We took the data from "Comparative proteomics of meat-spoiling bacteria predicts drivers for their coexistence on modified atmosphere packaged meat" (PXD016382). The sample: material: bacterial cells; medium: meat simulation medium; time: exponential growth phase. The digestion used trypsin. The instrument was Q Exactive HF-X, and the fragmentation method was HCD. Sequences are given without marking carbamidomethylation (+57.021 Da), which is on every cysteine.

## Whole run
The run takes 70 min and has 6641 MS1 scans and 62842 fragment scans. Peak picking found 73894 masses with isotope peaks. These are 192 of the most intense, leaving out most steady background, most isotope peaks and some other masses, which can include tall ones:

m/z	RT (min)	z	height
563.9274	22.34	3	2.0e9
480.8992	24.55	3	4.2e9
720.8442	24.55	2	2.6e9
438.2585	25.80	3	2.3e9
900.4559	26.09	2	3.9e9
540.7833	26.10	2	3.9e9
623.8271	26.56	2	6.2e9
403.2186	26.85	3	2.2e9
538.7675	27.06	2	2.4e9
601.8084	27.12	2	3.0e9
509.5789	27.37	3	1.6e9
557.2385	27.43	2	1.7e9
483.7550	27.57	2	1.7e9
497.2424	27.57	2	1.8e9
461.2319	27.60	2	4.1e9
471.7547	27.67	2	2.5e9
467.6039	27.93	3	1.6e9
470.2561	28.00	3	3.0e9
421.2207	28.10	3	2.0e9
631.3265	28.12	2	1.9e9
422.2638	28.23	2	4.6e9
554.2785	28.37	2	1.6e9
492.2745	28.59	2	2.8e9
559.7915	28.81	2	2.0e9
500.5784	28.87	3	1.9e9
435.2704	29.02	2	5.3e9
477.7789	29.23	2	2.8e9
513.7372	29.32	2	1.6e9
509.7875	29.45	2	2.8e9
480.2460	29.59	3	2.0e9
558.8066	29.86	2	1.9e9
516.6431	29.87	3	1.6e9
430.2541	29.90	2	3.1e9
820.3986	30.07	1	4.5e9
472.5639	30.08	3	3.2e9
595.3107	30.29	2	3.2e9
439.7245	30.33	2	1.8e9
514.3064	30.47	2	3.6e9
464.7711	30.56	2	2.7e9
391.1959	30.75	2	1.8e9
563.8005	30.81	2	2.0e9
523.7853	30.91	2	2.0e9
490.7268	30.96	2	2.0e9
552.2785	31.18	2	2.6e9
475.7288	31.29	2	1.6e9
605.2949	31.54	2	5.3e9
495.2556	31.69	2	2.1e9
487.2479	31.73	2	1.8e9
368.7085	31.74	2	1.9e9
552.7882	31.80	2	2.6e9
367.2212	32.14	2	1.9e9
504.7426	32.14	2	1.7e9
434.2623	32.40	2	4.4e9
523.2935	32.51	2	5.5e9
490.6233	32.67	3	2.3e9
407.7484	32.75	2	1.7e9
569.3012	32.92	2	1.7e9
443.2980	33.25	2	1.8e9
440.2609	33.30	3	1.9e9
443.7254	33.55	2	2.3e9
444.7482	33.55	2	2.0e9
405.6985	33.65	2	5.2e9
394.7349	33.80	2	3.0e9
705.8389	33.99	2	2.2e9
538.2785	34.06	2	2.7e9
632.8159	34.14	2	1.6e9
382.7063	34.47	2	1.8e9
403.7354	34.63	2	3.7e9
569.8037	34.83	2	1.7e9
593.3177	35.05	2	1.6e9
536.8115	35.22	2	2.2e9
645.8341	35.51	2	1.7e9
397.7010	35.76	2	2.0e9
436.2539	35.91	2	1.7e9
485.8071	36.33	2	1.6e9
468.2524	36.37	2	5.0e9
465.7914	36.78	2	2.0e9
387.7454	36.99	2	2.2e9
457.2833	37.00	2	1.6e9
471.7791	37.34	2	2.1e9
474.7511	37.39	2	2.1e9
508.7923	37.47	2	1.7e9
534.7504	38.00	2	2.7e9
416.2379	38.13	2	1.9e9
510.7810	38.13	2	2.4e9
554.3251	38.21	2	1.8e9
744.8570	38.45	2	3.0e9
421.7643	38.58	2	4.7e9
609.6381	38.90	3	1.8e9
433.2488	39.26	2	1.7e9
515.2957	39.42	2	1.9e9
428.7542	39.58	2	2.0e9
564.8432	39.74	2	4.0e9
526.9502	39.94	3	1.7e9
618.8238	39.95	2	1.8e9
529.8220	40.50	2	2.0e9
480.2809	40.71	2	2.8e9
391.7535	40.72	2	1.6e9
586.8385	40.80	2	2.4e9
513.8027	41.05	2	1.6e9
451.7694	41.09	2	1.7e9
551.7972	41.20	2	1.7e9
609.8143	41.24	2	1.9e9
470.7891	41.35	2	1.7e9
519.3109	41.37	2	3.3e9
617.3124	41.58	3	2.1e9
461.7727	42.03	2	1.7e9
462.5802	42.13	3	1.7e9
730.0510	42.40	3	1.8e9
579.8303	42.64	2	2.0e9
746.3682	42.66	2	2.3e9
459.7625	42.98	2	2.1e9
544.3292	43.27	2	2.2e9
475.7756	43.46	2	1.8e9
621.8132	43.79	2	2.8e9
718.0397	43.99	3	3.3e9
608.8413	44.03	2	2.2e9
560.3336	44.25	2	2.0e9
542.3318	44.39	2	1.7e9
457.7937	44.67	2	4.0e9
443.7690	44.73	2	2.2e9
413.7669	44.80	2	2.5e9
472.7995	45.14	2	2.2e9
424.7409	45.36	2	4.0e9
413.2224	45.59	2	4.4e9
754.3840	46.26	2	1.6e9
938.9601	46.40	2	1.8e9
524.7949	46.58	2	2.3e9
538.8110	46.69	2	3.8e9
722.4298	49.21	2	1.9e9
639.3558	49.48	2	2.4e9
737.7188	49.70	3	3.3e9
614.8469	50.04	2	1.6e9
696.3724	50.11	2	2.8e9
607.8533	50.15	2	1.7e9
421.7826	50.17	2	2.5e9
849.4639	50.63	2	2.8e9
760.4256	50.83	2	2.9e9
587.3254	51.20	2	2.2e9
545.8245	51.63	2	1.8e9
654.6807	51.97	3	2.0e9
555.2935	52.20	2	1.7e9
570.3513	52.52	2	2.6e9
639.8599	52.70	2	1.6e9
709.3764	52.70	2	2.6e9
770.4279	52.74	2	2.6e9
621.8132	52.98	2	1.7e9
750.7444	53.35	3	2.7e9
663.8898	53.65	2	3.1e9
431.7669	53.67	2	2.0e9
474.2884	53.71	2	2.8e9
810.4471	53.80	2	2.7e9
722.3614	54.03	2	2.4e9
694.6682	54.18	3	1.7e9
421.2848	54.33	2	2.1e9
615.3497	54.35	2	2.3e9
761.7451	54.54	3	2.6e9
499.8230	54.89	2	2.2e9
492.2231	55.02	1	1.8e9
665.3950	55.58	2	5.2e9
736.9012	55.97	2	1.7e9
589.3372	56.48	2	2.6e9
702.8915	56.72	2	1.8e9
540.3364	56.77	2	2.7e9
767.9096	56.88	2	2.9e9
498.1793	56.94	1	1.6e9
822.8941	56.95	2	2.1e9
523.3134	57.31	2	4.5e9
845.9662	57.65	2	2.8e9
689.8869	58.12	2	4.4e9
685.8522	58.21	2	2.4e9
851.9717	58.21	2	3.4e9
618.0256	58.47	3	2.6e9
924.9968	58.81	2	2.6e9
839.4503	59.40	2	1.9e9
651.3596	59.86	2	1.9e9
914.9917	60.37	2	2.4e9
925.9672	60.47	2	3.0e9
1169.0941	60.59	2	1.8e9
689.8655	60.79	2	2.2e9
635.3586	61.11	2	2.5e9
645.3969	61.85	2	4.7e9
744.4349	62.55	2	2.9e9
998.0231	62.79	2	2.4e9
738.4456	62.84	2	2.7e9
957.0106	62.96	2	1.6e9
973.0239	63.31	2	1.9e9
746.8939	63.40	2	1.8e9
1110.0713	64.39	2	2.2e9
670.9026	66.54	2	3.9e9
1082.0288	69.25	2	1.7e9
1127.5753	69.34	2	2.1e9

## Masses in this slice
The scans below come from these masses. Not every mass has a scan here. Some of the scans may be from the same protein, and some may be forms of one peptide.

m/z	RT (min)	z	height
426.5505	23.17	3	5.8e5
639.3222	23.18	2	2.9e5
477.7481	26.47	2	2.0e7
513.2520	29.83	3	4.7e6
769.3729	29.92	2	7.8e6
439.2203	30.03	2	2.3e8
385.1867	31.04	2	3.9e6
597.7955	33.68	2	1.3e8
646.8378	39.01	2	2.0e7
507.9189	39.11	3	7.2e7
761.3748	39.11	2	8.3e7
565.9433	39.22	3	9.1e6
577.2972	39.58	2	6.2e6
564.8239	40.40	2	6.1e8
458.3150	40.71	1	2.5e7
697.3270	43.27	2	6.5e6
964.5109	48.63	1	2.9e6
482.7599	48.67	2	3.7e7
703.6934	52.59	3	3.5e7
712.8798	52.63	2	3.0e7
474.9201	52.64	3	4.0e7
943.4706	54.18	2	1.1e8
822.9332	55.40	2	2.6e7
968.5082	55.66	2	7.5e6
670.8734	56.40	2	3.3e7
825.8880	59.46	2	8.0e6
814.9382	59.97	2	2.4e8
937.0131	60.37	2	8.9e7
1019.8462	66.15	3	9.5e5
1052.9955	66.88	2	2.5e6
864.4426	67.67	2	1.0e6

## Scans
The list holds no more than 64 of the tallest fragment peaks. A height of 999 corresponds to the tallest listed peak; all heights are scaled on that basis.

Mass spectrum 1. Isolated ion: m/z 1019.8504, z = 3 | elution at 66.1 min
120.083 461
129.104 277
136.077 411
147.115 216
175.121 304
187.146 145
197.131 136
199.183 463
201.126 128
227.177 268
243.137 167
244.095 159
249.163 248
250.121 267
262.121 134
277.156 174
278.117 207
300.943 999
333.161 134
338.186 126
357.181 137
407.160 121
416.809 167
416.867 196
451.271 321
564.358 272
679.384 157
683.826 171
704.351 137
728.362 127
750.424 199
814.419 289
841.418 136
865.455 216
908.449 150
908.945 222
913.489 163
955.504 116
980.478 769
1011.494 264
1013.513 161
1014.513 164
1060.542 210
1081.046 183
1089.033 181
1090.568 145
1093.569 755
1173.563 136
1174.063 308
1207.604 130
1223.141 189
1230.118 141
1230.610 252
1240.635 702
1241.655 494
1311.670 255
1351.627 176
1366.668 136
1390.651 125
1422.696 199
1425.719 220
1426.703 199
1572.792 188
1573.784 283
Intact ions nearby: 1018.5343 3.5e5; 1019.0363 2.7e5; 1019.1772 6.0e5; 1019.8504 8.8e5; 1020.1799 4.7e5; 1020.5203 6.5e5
Candidates:
1) NYEKDTFITGGTGVFNAFIDDADILYR via the M+2 peak (confidence 0.98)
Annotation: y8 980.478, y9 1093.569, y10 1240.635, int(IL-CO) 199.183, immonium F 120.083, immonium Y 136.077, y3 451.271, y1 175.121, y13 13C 1573.784, y4 564.358, int(IL) 227.177, a2 250.121, b8 1011.494, y11 1311.670, int(LY-CO) 249.163, b17++ 13C 908.945, y12 1425.719, y7 865.455, b2 278.117, y6 750.424, y13 1572.792, int(LY) 277.156, b13-H2O++ 683.826, y19-NH3++ 1014.513, prec-NH3+++ 1013.513, y5 679.384, b17++ 908.449, y12-H2O++ 704.351, int(FNA) 333.161, int(FN) 262.121, y2 338.186, b3 407.160

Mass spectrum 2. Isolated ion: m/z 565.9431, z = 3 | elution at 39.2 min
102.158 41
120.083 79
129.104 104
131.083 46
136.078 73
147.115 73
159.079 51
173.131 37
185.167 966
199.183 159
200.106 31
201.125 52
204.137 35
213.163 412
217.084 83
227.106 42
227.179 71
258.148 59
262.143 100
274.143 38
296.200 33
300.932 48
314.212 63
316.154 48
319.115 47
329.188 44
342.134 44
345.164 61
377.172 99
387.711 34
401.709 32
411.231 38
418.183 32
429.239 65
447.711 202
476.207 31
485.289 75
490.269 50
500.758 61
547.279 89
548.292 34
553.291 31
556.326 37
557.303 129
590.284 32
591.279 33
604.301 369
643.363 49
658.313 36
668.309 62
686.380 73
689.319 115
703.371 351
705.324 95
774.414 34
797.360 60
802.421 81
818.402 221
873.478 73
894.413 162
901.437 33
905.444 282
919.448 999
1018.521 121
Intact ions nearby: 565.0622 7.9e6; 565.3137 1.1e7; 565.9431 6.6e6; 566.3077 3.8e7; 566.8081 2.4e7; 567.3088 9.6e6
Candidates:
1) SHHNVGGLPEDMQFK (confidence 0.90)
Annotation: y7++ 447.711, y7 894.413, b7 689.319, y1-H2O 129.104, immonium F 120.083, y1 147.115, y5 668.309, b7++ 345.164, y6 797.360, b8++ 401.709, b4 476.207, y4 553.291
Further peaks fit a co-eluting peptide: ILSINEETGR, charge 2, m/z 566.31; its peaks: b2 227.179, b3 314.212, y5 591.279, y6 705.324, y8 905.444

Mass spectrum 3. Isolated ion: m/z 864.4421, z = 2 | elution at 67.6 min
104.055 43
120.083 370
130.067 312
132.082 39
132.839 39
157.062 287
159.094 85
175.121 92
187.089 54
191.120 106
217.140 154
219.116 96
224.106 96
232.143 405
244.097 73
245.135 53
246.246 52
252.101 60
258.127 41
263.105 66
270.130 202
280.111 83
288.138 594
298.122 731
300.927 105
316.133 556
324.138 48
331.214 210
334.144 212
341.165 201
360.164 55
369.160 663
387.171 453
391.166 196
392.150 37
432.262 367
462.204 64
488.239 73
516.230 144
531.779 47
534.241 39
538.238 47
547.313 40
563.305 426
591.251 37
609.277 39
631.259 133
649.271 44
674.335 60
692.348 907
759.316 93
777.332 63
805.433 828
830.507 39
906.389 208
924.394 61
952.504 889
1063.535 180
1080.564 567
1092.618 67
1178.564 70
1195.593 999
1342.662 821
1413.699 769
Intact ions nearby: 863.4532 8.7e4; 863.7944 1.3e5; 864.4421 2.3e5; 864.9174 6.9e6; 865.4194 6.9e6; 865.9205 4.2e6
Candidates:
1) MIDEFFDGILALESK (confidence 0.70)
2) MLDEFFDGILALESK (confidence 0.15)
I/L variants: identical fragment masses.
Annotation, assuming the first: immonium F 120.083, a2 217.140, b3 360.164, b2 245.135, immonium M 104.055, y5 547.313, y8 830.507

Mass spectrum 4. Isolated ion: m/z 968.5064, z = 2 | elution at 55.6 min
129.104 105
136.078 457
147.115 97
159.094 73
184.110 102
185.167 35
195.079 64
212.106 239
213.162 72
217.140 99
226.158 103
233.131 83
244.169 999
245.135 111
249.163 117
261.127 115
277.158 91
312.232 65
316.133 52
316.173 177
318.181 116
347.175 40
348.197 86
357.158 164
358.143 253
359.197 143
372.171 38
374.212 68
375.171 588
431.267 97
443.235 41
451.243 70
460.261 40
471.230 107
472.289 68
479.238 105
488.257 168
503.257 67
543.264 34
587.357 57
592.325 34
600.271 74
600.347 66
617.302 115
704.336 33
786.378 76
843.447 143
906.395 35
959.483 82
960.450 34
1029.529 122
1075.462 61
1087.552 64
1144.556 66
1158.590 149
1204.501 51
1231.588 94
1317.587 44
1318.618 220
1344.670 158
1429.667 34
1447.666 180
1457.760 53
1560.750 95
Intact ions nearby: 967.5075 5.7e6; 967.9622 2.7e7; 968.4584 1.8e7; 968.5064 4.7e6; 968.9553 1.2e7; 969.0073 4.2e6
Candidates:
1) MIAYLWAQDEQGVIGNK (confidence 0.90)
Annotation: immonium Y 136.078, b3 316.173, y12 1344.670, y11 1158.590, y3 318.181, b2 245.135, b4 479.238, y1-H2O 129.104, a2 217.140, y4 431.267, y1 147.115, int(IAY) 348.197, y9 959.483, immonium W 159.094, a4 451.243, y10 1087.552, y6 587.357, y13 1457.760, b5 592.325

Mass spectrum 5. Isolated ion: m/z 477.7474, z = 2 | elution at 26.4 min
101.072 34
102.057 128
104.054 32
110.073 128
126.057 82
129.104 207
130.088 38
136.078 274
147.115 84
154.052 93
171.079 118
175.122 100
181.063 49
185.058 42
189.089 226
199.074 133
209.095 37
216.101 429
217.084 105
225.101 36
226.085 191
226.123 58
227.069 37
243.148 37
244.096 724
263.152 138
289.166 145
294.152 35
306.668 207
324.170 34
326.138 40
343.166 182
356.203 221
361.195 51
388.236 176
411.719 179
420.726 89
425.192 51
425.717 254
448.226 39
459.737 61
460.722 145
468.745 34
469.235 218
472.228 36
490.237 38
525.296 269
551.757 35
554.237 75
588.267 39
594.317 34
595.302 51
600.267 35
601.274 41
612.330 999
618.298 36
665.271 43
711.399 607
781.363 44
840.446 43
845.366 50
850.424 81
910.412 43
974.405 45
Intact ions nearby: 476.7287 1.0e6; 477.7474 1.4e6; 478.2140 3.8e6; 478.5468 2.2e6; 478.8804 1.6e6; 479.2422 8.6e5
Candidates:
1) NEVSHVNR (confidence 0.99)
Annotation: y5 612.330, b2 244.096, y6 711.399, a2 216.101, y4 525.296, y6++ 356.203, prec-NH3++ 469.235, y5++ 306.668, b2-H2O 226.085, b3 343.166, y7-H2O++ 411.719, y3 388.236, y2 289.166, y4++ 263.152, immonium E 102.057, immonium H 110.073, y1 175.122, y7++ 420.726, y5-NH3 595.302, y7 840.446, b3-NH3 326.138, b2-NH3 227.069, int(SH) 225.101, prec-H2O++ 468.745, int(VSH) 324.170, y5-H2O 594.317

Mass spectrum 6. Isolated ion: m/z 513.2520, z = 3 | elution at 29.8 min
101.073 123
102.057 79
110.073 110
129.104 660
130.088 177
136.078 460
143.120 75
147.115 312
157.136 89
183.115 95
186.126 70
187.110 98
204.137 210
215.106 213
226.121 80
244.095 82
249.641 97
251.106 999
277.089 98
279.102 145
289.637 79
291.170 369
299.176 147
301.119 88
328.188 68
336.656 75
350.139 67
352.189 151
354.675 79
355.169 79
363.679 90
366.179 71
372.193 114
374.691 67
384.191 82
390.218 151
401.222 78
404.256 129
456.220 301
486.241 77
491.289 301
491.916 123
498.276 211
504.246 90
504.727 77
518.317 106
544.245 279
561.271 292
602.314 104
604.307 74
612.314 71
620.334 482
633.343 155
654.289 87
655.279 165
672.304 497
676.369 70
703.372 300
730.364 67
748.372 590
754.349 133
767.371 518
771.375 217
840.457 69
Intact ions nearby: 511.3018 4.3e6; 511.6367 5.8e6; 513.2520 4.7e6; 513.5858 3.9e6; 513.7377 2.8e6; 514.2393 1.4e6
Candidates:
1) KNEGDQVM(ox)ESLSGK (confidence 0.99)
Annotation: y1-H2O 129.104, y7 767.371, b6 672.304, y6 620.334, y3 291.170, y1 147.115, y5 491.289, y7-CH4SO 703.372, b5 544.245, b7 771.375, y2 204.137, y1-NH3 130.088, b6-NH3 655.279, y7-CH4SO++ 352.189, b7-NH3 754.349, y4 404.256, prec-CH4SO+++ 491.916, immonium Q 101.073, b3 372.193, y2-NH3 187.110, int(NEG) 301.119, b6-H2O 654.289, y7++ 384.191, b2-NH3 226.121, b3-NH3 355.169, immonium E 102.057, b6++ 336.656, y2-H2O 186.126
Further peaks fit a co-eluting peptide: DYDDKGWK, charge 2, m/z 513.74; its peaks: b2 279.102, y3 390.218, y4 518.317, y5 633.343, y6 748.372

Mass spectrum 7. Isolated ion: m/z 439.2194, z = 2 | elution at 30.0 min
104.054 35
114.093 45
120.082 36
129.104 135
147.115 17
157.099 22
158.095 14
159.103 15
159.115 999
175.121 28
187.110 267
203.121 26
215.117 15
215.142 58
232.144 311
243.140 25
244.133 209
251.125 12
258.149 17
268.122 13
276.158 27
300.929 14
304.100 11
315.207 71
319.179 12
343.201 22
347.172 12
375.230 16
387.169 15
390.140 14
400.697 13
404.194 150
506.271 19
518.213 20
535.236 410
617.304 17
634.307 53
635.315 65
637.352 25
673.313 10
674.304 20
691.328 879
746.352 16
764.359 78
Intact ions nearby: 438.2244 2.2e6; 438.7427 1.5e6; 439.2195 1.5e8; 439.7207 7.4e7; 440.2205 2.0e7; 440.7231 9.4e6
Candidates:
1) SVGVMGDGR (confidence 0.99)
Annotation: a2 159.115, y7 691.328, y5 535.236, y2 232.144, b2 187.110, b3 244.133, y4 404.194, int(VG-CO) 129.104, a4 315.207, y6 634.307, immonium M 104.054, y1 175.121, int(VG) 157.099, b4 343.201, y7-NH3 674.304, y5-NH3 518.213, y4-NH3 387.169, y2-NH3 215.117, y1-NH3 158.095, y5++ 268.122, y3 347.172, int(MGD) 304.100, y7-H2O 673.313

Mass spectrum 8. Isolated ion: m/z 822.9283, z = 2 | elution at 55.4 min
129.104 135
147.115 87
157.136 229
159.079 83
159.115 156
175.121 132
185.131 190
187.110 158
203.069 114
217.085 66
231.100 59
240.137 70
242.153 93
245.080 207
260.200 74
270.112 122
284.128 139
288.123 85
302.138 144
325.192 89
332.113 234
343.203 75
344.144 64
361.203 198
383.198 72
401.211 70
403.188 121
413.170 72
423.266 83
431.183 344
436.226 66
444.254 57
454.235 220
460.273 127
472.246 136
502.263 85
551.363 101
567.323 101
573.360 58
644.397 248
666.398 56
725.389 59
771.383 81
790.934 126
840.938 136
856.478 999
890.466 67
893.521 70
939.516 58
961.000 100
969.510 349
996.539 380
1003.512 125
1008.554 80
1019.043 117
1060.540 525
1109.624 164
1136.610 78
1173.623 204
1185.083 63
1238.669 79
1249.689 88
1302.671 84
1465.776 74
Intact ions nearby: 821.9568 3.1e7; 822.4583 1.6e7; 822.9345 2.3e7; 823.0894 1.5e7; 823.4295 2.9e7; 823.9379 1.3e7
Candidates:
1) ALGTELGM(ox)PDALVWR (confidence 0.90)
Annotation: y7 856.478, y9 1060.540, y9-CH4SO 996.539, y5 644.397, a2 157.136, b5-H2O 454.235, y10 1173.623, y2 361.203, b2 185.131, y10-CH4SO 1109.624, int(PDA) 284.128, b5 472.246, y1 175.121, y3 460.273, prec-CH4SO++ 790.934, y8 1003.512, int(GTE-H2O) 270.112, b6-H2O 567.323, b3 242.153, b4-H2O 325.192, y8++ 502.263, int(GTE) 288.123, y11 1302.671, int(GT) 159.079, b8-H2O 771.383, y11-CH4SO 1238.669, b4 343.203, int(LGTE) 401.211, b8-CH4SO 725.389, int(TE) 231.100, y4 573.360, y8-CH4SO 939.516, a5 444.254
Further peaks fit a co-eluting peptide: VSDEVGTVNTSELQDNIDKYLK, charge 3, m/z 823.09; its peaks: y1 147.115, b2 187.110, y2 260.200, b3 302.138, y3 423.266, b4 431.183, y4 551.363, y7 893.521, y8 1008.554, y9 1136.610, y10 1249.689, y12 1465.776

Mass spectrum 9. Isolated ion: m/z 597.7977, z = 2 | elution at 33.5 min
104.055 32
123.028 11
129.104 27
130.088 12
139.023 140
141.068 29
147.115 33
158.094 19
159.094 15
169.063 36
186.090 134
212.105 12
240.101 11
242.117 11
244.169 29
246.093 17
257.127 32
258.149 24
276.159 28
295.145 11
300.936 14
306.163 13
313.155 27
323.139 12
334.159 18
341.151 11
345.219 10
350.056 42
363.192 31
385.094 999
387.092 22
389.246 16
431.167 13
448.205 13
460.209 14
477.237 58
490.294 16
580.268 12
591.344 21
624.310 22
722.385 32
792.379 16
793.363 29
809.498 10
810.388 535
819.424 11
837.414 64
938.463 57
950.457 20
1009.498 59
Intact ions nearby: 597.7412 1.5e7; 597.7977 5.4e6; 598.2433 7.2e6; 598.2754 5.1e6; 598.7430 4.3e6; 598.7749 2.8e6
Candidates:
1) ANATDMTTIEK (confidence 0.99)
Annotation: b2 186.090, y7 837.414, y9 1009.498, y8 938.463, b2-NH3 169.063, y1 147.115, immonium M 104.055, b3 257.127, y6 722.385, y2 276.159, y1-H2O 129.104, y2-H2O 258.149, y5 591.344, a2 158.094, y4 490.294, y3 389.246, y1-NH3 130.088, b3-NH3 240.101, b4-NH3 341.151

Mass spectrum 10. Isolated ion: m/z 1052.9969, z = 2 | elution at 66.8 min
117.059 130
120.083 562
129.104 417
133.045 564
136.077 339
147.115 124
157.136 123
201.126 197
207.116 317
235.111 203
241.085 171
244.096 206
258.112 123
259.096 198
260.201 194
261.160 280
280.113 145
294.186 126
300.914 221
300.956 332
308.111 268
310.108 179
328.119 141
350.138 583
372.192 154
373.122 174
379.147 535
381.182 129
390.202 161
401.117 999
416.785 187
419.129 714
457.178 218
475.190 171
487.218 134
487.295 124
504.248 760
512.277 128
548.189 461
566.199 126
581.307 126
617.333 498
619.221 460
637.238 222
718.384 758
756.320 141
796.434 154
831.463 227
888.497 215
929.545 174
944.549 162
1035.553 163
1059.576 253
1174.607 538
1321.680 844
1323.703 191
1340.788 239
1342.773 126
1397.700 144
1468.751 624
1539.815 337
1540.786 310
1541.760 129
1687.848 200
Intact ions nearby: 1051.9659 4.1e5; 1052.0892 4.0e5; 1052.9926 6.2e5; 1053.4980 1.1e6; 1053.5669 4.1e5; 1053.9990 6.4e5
Candidates:
1) EECFAFFDDLLTLNENK (confidence 0.99)
Annotation: b3-H2O 401.117, y11 1321.680, y4 504.248, y6 718.384, b3 419.129, y12 1468.751, immonium C(cam) 133.045, immonium F 120.083, y10 1174.607, int(CFA) 379.147, y5 617.333, b4-H2O 548.189, b5-H2O 619.221, y1-H2O 129.104, y2 261.160, int(CF) 308.111, y9 1059.576, y7 831.463, b5 637.238, int(NE) 244.096, b2 259.096, b2-H2O 241.085, y8 944.549, y3 390.202, y3-H2O 372.192, int(CF-CO) 280.113, y4-NH3 487.218, b4 566.199, y1 147.115

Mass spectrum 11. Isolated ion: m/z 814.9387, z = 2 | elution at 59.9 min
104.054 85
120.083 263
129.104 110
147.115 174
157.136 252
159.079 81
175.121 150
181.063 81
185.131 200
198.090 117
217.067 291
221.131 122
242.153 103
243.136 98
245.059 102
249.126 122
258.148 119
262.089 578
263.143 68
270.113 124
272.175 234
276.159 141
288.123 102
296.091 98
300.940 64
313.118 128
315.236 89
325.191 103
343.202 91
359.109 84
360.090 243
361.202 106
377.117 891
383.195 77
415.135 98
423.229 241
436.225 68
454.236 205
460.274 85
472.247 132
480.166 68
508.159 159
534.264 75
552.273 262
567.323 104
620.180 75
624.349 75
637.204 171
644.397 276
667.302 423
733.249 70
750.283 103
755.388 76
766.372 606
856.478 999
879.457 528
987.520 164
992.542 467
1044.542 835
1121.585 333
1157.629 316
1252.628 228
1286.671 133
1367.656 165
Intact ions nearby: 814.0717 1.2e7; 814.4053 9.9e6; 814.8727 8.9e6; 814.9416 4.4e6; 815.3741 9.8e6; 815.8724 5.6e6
Relative to scan 8, the neutral mass is about 15.98 Da lighter. Recurring here: scan 8's b3, b4, b5, y1, y2, y3, y5 and y7. Shifted by that mass: scan 8's y8 to 987.520, y9 to 1044.542, y10 to 1157.629, y11 to 1286.671.
Candidates:
1) ALGTELGMPDALVWR (confidence 0.99)
Annotation: y7 856.478, y9 1044.542, y10 1157.629, y5 644.397, a2 157.136, b5-H2O 454.236, b2 185.131, y8 987.520, y1 175.121, y11 1286.671, b5 472.247, int(GTE-H2O) 270.113, y2 361.202, b6-H2O 567.323, b3 242.153, b4-H2O 325.191, int(GTE) 288.123, b4 343.202, y3 460.274, immonium M 104.054, b8-H2O 755.388, b7-H2O 624.349
Further peaks fit a co-eluting peptide: M(ox)NDMELIVDEFEK, charge 2, m/z 814.87; its peaks: y1 147.115, b2 262.089, y2 276.159, b3 377.117, y3 423.229, b4 508.159, y4 552.273, b5 637.204, y5 667.302, y6 766.372, y7 879.457, y8 992.542, y9 1121.585, y10 1252.628, y11 1367.656

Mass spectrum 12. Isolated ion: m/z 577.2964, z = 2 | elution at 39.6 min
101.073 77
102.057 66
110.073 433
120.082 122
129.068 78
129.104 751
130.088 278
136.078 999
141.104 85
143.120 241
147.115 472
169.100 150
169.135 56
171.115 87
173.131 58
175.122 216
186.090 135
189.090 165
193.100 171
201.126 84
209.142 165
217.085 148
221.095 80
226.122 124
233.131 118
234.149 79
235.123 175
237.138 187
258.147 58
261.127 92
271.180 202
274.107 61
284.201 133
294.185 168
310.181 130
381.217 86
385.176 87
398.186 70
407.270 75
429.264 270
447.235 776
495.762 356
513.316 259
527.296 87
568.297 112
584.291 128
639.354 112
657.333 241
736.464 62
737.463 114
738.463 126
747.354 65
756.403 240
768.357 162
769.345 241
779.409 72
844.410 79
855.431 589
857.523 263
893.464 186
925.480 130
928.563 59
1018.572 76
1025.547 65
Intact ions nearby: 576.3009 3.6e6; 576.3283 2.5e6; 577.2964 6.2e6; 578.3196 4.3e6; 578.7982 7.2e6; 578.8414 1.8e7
Candidates:
1) YPHVFEAYK (confidence 0.99)
Annotation: immonium Y 136.078, y7++ 447.235, y1-H2O 129.104, y1 147.115, immonium H 110.073, y8++ 495.762, y1-NH3 130.088, y5 657.333, y6 756.403, y7 893.464, y2 310.181, immonium F 120.082, a2 233.131, b2 261.127, y3 381.217, b7 844.410, b3 398.186, immonium E 102.057

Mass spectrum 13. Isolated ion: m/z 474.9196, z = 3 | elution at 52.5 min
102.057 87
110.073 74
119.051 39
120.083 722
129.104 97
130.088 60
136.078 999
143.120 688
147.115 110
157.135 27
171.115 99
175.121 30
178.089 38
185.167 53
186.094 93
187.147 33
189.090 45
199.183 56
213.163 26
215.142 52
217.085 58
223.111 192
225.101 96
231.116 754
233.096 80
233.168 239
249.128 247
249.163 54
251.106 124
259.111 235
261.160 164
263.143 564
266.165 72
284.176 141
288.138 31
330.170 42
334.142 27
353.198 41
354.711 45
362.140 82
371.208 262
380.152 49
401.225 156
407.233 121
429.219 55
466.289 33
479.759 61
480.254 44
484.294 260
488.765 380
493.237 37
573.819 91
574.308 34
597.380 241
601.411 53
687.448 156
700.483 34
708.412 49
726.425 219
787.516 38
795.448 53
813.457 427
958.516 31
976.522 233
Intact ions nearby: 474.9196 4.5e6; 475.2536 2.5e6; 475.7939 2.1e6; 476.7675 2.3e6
Candidates:
1) EFGIYSELLSHK (confidence 0.99)
Annotation: immonium Y 136.078, immonium F 120.083, int(GI-CO) 143.120, y7 813.457, y8++ 488.765, y3 371.208, y4 484.294, a2 249.128, y5 597.380, b2-H2O 259.111, y8 976.522, y6 726.425, int(YS-CO) 223.111, y2 284.176, int(YS) 251.106, y7++ 407.233, y1 147.115, int(GI) 171.115, y1-H2O 129.104, int(SH) 225.101, y10++ 573.819, a1 102.057, int(YSE-H2O) 362.140, int(YS-H2O) 233.096, immonium H 110.073, y2-H2O 266.165, y8-H2O++ 479.759, y1-NH3 130.088, int(SE) 217.085, b4-H2O 429.219, y7-H2O 795.448, y6-H2O 708.412, int(YSE) 380.152, int(SE-CO) 189.090, y6-H2O++ 354.711, y8-NH3++ 480.254, int(SEL) 330.170, y3-H2O 353.198, int(IYSE) 493.237, y8-H2O 958.516, b3 334.142

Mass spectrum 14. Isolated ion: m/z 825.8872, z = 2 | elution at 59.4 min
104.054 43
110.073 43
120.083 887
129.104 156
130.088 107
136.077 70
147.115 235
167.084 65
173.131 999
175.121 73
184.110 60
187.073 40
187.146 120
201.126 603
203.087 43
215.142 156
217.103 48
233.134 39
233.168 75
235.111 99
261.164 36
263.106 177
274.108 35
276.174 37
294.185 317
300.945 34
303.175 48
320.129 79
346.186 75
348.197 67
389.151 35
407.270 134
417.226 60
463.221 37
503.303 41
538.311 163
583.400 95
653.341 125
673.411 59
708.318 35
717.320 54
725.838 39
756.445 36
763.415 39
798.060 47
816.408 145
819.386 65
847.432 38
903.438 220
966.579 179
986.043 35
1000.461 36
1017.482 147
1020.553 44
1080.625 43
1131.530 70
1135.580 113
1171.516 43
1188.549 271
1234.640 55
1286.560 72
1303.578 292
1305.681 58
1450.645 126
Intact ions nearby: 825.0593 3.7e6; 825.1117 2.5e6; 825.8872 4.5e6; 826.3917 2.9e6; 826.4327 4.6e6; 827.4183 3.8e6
Candidates:
1) SLFDGNNSYDMLFK (confidence 0.99)
Annotation: a2 173.131, immonium F 120.083, b2 201.126, y2 294.185, y11 1303.578, y10 1188.549, y1 147.115, y7 903.438, int(FD) 263.106, y4 538.311, y1-H2O 129.104, y8 1017.482, y6 816.408, y3 407.270, y12 1450.645, y5 653.341, y1-NH3 130.088, int(FD-CO) 235.111, int(FDG) 320.129, int(LF-CO) 233.168, y11-NH3 1286.560, y9 1131.530, immonium Y 136.077, b3 348.197, y12-NH3++ 717.320, y10-NH3 1171.516, immonium M 104.054, y2-H2O 276.174, b4 463.221, int(LF) 261.164, y8-NH3 1000.461
Further peaks fit a co-eluting peptide: TLMAVDSAVMVIDSAK, charge 2, m/z 825.94; its peaks: b2 215.142, b3 346.186, y7 763.415, y10 1020.553, y11 1135.580, y13 1305.681

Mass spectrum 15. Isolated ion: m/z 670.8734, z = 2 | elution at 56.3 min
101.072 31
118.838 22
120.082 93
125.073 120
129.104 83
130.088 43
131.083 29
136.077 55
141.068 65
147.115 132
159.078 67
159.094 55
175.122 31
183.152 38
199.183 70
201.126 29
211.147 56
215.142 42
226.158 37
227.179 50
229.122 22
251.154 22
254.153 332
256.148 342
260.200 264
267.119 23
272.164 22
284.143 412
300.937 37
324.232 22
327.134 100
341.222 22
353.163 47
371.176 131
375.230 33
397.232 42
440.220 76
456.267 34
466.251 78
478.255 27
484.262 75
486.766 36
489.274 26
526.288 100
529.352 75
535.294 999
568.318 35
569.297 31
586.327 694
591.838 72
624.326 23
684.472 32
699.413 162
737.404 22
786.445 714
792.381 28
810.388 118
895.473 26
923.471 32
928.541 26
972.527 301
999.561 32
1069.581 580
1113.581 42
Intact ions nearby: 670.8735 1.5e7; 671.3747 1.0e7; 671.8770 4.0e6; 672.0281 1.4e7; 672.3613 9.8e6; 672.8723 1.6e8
Candidates:
1) GTLPWSLPNDLK (confidence 0.99)
Annotation: y9++ 535.294, y7 786.445, y5 586.327, y9 1069.581, int(PW) 284.143, int(PW-CO) 256.148, b3-H2O 254.153, y8 972.527, y2 260.200, y6 699.413, y1 147.115, int(PWS) 371.176, int(PND) 327.134, y9-H2O++ 526.288, y1-H2O 129.104, int(LPND) 440.220, int(LPWS) 484.262, y10++ 591.838, b2 159.078, b2-H2O 141.068, int(LP) 211.147, immonium W 159.094, int(PWS-H2O) 353.163, y1-NH3 130.088, int(TL) 215.142, int(LP-CO) 183.152, y8++ 486.766, y5-H2O 568.318, y3 375.230, y5-NH3 569.297, a2 131.083, int(SL) 201.126, y8-NH3++ 478.255, y4 489.274, b6-H2O 624.326, b3 272.164, b7-H2O 737.404, int(DL) 229.122

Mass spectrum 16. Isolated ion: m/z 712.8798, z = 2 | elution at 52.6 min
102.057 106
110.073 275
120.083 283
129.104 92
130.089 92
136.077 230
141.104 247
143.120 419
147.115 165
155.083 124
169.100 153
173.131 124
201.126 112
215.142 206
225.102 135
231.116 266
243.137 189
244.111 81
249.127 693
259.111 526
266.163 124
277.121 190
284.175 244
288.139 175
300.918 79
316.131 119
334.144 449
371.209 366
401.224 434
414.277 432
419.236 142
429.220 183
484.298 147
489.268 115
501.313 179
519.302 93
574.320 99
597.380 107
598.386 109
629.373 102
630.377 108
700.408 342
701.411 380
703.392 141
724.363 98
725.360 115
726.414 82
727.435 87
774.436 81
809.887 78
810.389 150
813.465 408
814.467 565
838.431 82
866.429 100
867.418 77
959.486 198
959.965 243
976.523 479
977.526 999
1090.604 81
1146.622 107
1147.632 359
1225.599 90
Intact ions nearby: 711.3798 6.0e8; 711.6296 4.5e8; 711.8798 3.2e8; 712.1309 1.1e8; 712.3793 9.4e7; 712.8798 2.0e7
Candidates:
1) EFGIYSELLSHK via the M+2 peak (confidence 0.99)
Annotation: y8 13C 977.526, a2 249.127, b2-H2O 259.111, y8 976.523, b3 334.144, y3 371.209, y10 13C 1147.632, immonium F 120.083, immonium H 110.073, y2 284.175, immonium Y 136.077, y8-NH3 959.486, b2 277.121, b4-H2O 429.220, y1 147.115, y4 484.298, y2-H2O 266.163, b3-H2O 316.131, y5 13C 598.386, y10 1146.622, y5 597.380, a1 102.057, y1-H2O 129.104, y1-NH3 130.089

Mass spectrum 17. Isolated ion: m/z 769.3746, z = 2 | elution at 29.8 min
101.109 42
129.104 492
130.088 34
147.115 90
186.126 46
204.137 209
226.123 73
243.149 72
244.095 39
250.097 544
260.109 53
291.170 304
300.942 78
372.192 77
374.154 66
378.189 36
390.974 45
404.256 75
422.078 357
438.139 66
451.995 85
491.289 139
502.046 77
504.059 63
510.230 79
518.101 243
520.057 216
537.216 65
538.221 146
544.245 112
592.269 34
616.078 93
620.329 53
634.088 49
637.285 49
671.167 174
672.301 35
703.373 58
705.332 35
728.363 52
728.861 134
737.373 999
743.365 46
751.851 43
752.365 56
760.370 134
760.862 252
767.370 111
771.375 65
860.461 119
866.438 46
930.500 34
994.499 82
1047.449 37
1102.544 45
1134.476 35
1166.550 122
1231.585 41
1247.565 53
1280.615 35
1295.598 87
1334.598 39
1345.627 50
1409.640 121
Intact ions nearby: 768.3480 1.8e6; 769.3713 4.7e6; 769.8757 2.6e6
Same neutral mass as scan 6, in a different charge state and at about the same time. Shared peaks include that scan's b7, y1, y2, y3, y4, y5, y6 and y7.
Candidates:
1) KNEGDQVM(ox)ESLSGK (confidence 0.99)
Annotation: prec-CH4SO++ 737.373, y1-H2O 129.104, y3 291.170, prec-NH3++ 760.862, y2 204.137, y5 491.289, prec-H2O++ 760.370, y11 1166.550, y13 1409.640, b5 544.245, y7 767.370, y1 147.115, y12 1295.598, y9 994.499, b3 372.192, y4 404.256, b2-NH3 226.123, b2 243.149, b7 771.375, y7-CH4SO 703.373, y6 620.329, b11 1247.565, y8 866.438, y2-H2O 186.126, y11-CH4SO 1102.544, a1 101.109, b12 1334.598, b9 1047.449, b6 672.301, y13++ 705.332, b10 1134.476, y1-NH3 130.088, y9-CH4SO 930.500

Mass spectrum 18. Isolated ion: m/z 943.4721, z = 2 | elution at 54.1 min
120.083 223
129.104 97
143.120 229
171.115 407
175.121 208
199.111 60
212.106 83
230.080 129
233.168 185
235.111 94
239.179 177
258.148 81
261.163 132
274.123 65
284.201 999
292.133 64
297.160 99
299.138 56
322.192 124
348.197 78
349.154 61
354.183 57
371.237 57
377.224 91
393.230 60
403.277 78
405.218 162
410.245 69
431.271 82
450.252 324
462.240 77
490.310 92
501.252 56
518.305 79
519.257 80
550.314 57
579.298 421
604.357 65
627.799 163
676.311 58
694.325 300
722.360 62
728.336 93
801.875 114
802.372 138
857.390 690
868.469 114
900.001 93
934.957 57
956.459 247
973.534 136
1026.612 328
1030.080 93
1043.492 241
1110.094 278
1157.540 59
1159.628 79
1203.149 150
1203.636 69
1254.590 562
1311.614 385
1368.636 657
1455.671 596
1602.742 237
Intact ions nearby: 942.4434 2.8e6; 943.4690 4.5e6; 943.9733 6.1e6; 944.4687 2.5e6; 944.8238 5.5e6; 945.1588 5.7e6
Candidates:
1) GIIFSGGPNSVYDEGAFR (confidence 0.99)
Annotation: b3 284.201, y7 857.390, y13 1368.636, y14 1455.671, y11 1254.590, y5 579.298, b2 171.115, y12 1311.614, y4 450.252, y6 694.325, y8 956.459, y9 1043.492, y15 1602.742, a2 143.120, immonium F 120.083, y1 175.121, int(IF-CO) 233.168, y11++ 627.799, int(IFSG) 405.218, y15++ 13C 802.372, int(IF) 261.163, y2 322.192, y15++ 801.875, int(FS) 235.111, y14++ 728.336, a5 490.310, int(PN) 212.106, b4 431.271, b5 518.305, int(IFS) 348.197, a4 403.277, int(FSG-H2O) 274.123, int(FSG) 292.133, int(FSGG) 349.154, y3 393.230, y10 1157.540, y6-H2O 676.311, prec-NH3++ 934.957, int(PNS) 299.138

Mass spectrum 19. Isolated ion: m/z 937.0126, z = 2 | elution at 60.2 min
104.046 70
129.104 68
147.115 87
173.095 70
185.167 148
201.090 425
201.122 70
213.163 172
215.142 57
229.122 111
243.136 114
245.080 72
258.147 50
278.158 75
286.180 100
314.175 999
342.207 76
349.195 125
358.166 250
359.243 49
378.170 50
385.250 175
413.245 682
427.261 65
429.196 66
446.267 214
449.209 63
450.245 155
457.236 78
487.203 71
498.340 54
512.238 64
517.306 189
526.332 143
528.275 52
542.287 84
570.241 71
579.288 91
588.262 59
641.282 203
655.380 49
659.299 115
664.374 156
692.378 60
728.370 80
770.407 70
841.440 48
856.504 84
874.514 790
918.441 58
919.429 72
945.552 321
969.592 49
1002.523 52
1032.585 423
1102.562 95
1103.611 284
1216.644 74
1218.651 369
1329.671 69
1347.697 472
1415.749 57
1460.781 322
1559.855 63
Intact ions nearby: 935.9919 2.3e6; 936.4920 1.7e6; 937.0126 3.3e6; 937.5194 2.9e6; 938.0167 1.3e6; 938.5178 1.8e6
Candidates:
1) AEIVIEDASAPLFAGLEK (confidence 0.99)
Annotation: b3 314.175, y8 874.514, b4 413.245, y13 1347.697, b2 201.090, y10 1032.585, y12 1218.651, y14 1460.781, y9 945.552, int(IED) 358.166, y4 446.267, y5 517.306, a4 385.250, int(IV) 213.163, y6 664.374, int(IV-CO) 185.167, b5 526.332, int(EI) 243.136, a3 286.180, y1 147.115, y8-H2O 856.504, int(VIED) 457.236, int(EIV) 342.207, int(ED) 245.080, b7 770.407, a2 173.095, y1-H2O 129.104, y15 1559.855, int(EI-CO) 215.142, y2-H2O 258.147, b6 655.380, b8 841.440

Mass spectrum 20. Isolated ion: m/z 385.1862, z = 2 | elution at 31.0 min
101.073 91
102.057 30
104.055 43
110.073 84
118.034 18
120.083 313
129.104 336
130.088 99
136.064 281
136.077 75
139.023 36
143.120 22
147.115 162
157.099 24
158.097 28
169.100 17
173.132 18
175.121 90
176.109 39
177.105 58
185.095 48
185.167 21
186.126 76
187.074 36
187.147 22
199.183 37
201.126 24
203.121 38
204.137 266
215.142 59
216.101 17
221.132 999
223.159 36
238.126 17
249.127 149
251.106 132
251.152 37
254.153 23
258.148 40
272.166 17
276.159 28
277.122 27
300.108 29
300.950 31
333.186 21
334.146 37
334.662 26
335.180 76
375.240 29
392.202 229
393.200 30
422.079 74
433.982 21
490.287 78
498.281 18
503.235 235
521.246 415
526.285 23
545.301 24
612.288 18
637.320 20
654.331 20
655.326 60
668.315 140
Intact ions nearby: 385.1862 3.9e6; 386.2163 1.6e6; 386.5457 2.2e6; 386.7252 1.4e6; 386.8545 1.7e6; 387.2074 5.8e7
Candidates:
1) TFEGMGK (confidence 0.99)
Annotation: a2 221.132, y5 521.246, y1-H2O 129.104, immonium F 120.083, y2 204.137, y5-H2O 503.235, y4 392.202, y1 147.115, b2 249.127, y6 668.315, y1-NH3 130.088, y3 335.180, y2-H2O 186.126, immonium M 104.055, int(FEG) 334.146, int(EG) 187.074, immonium E 102.057, int(FE) 277.122, y6++ 334.662

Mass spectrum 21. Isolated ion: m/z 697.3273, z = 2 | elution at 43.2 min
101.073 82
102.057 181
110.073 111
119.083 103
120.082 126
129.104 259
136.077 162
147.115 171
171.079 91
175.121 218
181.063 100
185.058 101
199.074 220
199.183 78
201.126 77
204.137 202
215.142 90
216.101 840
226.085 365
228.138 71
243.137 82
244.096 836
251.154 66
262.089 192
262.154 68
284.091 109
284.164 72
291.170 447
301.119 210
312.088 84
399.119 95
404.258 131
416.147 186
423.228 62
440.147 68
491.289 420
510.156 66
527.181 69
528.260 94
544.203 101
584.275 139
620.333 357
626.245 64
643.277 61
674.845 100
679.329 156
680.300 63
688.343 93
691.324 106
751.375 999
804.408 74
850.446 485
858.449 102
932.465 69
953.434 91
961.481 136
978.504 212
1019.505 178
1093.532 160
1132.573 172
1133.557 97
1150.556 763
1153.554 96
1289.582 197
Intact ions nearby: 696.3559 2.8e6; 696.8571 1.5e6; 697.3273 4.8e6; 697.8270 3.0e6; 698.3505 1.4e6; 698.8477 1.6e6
Against scan 6, the neutral mass is about 144.09 Da lighter. The peaks in common include that scan's y1, y2, y3, y4, y5 and y6.
Candidates:
1) NEGDQVMESLSGK (confidence 0.99)
Annotation: y7 751.375, a2 216.101, b2 244.096, y11 1150.556, y8 850.446, y3 291.170, y5 491.289, b2-H2O 226.085, y6 620.333, y1-H2O 129.104, y9 978.504, b3 301.119, y2 204.137, b4 416.147, immonium E 102.057, y1 147.115, y10 1093.532, y9-NH3 961.481, y4 404.258, b3-NH3 284.091, b5 544.203, b4-NH3 399.119, immonium Q 101.073, int(SL) 201.126, int(QV) 228.138, b5-NH3 527.181, b6-NH3 626.245, b6 643.277

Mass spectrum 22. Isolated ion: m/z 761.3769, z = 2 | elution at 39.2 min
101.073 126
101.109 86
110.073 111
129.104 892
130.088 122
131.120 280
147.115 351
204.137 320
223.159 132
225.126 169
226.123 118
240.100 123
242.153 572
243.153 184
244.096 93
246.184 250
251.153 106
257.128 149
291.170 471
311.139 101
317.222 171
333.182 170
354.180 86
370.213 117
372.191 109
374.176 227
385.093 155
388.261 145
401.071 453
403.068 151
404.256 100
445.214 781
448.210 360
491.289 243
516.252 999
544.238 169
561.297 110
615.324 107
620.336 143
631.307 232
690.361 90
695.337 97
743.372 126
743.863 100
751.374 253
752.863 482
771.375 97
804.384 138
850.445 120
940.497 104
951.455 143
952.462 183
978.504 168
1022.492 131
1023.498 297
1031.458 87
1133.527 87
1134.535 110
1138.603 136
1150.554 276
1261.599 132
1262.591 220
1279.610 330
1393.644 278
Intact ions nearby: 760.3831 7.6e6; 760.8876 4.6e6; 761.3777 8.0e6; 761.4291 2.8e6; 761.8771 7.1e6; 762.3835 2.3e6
Relative to scan 6, this peptide measures about 15.99 Da lighter. Shared peaks include scan 6's b5, b7, y1, y2, y3, y4, y5 and y6. Moved by the same mass: scan 6's y7 to 751.374.
Candidates:
1) KNEGDQVMESLSGK (confidence 0.99)
Annotation: a5 516.252, y1-H2O 129.104, prec-NH3++ 752.863, y3 291.170, y1 147.115, y12 1279.610, y2 204.137, y13 1393.644, y11 1150.554, y7 751.374, y5 491.289, b5 544.238, y9 978.504, y6 620.336, y12-H2O 1261.599, immonium Q 101.073, y1-NH3 130.088, y8 850.445, b2-NH3 226.123, y11-NH3 13C 1134.535, b3 372.191, y4 404.256, b7 771.375, b9 1031.458, y11-NH3 1133.527, a1 101.109, b3-H2O 354.180

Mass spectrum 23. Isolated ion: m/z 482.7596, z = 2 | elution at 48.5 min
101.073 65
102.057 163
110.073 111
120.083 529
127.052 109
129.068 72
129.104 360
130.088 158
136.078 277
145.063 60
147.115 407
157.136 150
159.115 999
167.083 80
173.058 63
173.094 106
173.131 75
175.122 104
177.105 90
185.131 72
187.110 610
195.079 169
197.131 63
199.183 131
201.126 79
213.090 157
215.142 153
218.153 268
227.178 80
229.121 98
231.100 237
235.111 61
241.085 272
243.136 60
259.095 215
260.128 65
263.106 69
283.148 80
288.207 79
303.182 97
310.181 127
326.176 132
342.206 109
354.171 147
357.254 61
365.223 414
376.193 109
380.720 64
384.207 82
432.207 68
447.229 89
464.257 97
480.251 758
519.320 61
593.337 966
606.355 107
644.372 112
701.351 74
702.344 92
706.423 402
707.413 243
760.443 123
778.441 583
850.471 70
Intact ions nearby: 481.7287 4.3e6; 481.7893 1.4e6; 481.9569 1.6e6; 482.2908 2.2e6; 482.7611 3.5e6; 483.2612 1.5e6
Candidates:
1) EEILDFAK (confidence 0.99)
Annotation: y5 593.337, y4 480.251, immonium F 120.083, y3 365.223, y1 147.115, y6 706.423, y1-H2O 129.104, b2-H2O 241.085, y2 218.153, a2 231.100, b2 259.095, a1 102.057, y1-NH3 130.088, int(EI-CO) 215.142, b3-H2O 354.171, int(IL-CO) 199.183, int(ILD) 342.206, int(LDF) 376.193, int(LD) 229.121, int(LDFA) 447.229, int(IL) 227.178, y2-NH3 201.126, int(DF) 263.106, int(DF-CO) 235.111, int(EI) 243.136

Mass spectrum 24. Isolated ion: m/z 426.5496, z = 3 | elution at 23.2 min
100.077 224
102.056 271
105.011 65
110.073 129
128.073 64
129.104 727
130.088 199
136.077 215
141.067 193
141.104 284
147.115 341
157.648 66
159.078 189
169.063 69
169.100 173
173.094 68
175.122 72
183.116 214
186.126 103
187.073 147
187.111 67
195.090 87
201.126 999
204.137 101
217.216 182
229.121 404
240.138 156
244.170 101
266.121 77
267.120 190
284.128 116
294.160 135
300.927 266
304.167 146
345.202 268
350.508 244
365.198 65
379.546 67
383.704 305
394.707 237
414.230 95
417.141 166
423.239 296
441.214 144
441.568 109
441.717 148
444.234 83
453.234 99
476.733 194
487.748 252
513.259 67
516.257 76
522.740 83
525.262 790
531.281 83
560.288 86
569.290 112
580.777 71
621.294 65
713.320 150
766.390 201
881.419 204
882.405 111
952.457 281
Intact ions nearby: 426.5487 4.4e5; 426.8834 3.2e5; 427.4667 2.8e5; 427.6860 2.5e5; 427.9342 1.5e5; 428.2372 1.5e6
Candidates:
1) VEPAN(deam)NREYGK (confidence 0.98)
Annotation: a2 201.126, y9++ 525.262, y1-H2O 129.104, b2 229.121, y1 147.115, y6++ 383.704, y8 952.457, immonium E 102.056, y9+++ 350.508, immonium Y 136.077, y7 881.419, y6 766.390, y1-NH3 130.088, y8++ 476.733, y7++ 13C 441.717, y7++ 441.214, int(PAN(deam)) 284.128, y2-H2O 186.126, y2 204.137, y9-H2O++ 516.257, y10-H2O++ 580.777, y2-NH3 187.111

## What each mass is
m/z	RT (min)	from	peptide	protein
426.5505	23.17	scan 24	VEPAN(deam)NREYGK	guaA
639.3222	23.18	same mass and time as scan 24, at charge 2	VEPAN(deam)NREYGK	guaA
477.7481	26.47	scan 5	NEVSHVNR	guaA
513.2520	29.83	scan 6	KNEGDQVM(ox)ESLSGK	guaA
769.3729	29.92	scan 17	KNEGDQVM(ox)ESLSGK	guaA
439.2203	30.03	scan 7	SVGVMGDGR	guaA
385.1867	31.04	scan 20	TFEGMGK	Dihydrofolate reductase (A0AAW9JY69)
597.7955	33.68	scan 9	ANATDMTTIEK	guaA
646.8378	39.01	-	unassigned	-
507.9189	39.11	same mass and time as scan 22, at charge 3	KNEGDQVMESLSGK	guaA
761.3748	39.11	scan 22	KNEGDQVMESLSGK	guaA
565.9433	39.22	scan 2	SHHNVGGLPEDMQFK	guaA
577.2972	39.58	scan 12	YPHVFEAYK	Dihydrofolate reductase (A0AAW9JY69)
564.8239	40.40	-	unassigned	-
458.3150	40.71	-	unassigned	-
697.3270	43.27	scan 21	NEGDQVMESLSGK	guaA
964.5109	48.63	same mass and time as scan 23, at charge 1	EEILDFAK	Dihydrofolate reductase (A0AAW9JY69)
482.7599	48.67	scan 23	EEILDFAK	Dihydrofolate reductase (A0AAW9JY69)
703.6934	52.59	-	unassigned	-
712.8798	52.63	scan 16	EFGIYSELLSHK via the M+2 peak	guaA
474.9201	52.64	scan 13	EFGIYSELLSHK	guaA
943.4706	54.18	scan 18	GIIFSGGPNSVYDEGAFR	guaA
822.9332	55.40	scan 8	ALGTELGM(ox)PDALVWR	guaA
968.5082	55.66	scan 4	MIAYLWAQDEQGVIGNK	Dihydrofolate reductase (A0AAW9JY69)
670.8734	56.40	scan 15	GTLPWSLPNDLK	Dihydrofolate reductase (A0AAW9JY69)
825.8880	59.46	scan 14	SLFDGNNSYDMLFK	YerC/YecD family TrpR-related protein (A0AAW9K2F3)
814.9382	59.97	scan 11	ALGTELGMPDALVWR	guaA
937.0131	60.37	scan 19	AEIVIEDASAPLFAGLEK	guaA
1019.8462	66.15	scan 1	NYEKDTFITGGTGVFNAFIDDADILYR via the M+2 peak	Dihydrofolate reductase (A0AAW9JY69)
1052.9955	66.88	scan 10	EECFAFFDDLLTLNENK	YerC/YecD family TrpR-related protein (A0AAW9K2F3)
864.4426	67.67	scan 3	MIDEFFDGILALESK (I or L uncertain)	YerC/YecD family TrpR-related protein (A0AAW9K2F3)

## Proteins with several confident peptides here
- Scans 1, 4, 12, 15, 20 and 23: 6 peptides of Dihydrofolate reductase (RAK27_17775, A0AAW9JY69). These scans cover residues 1-29, 46-52, 81-115 and 152-160 of its 162 residues.
- Scans 2, 5, 6, 7, 8, 9, 11, 13, 16, 17, 18, 19, 21, 22 and 24: 11 peptides of GMP synthase [glutamine-hydrolyzing] (guaA, A0AAW9K3B7). These scans cover residues 2-12, 32-43, 56-73, 103-131, 263-276, 350-364, 379-393, 449-457 and 495-502 of its 518 residues.
- Scans 3, 10 and 14: 3 peptides of YerC/YecD family TrpR-related protein (RAK27_09615, A0AAW9K2F3). These scans cover residues 10-41 and 79-92 of its 106 residues.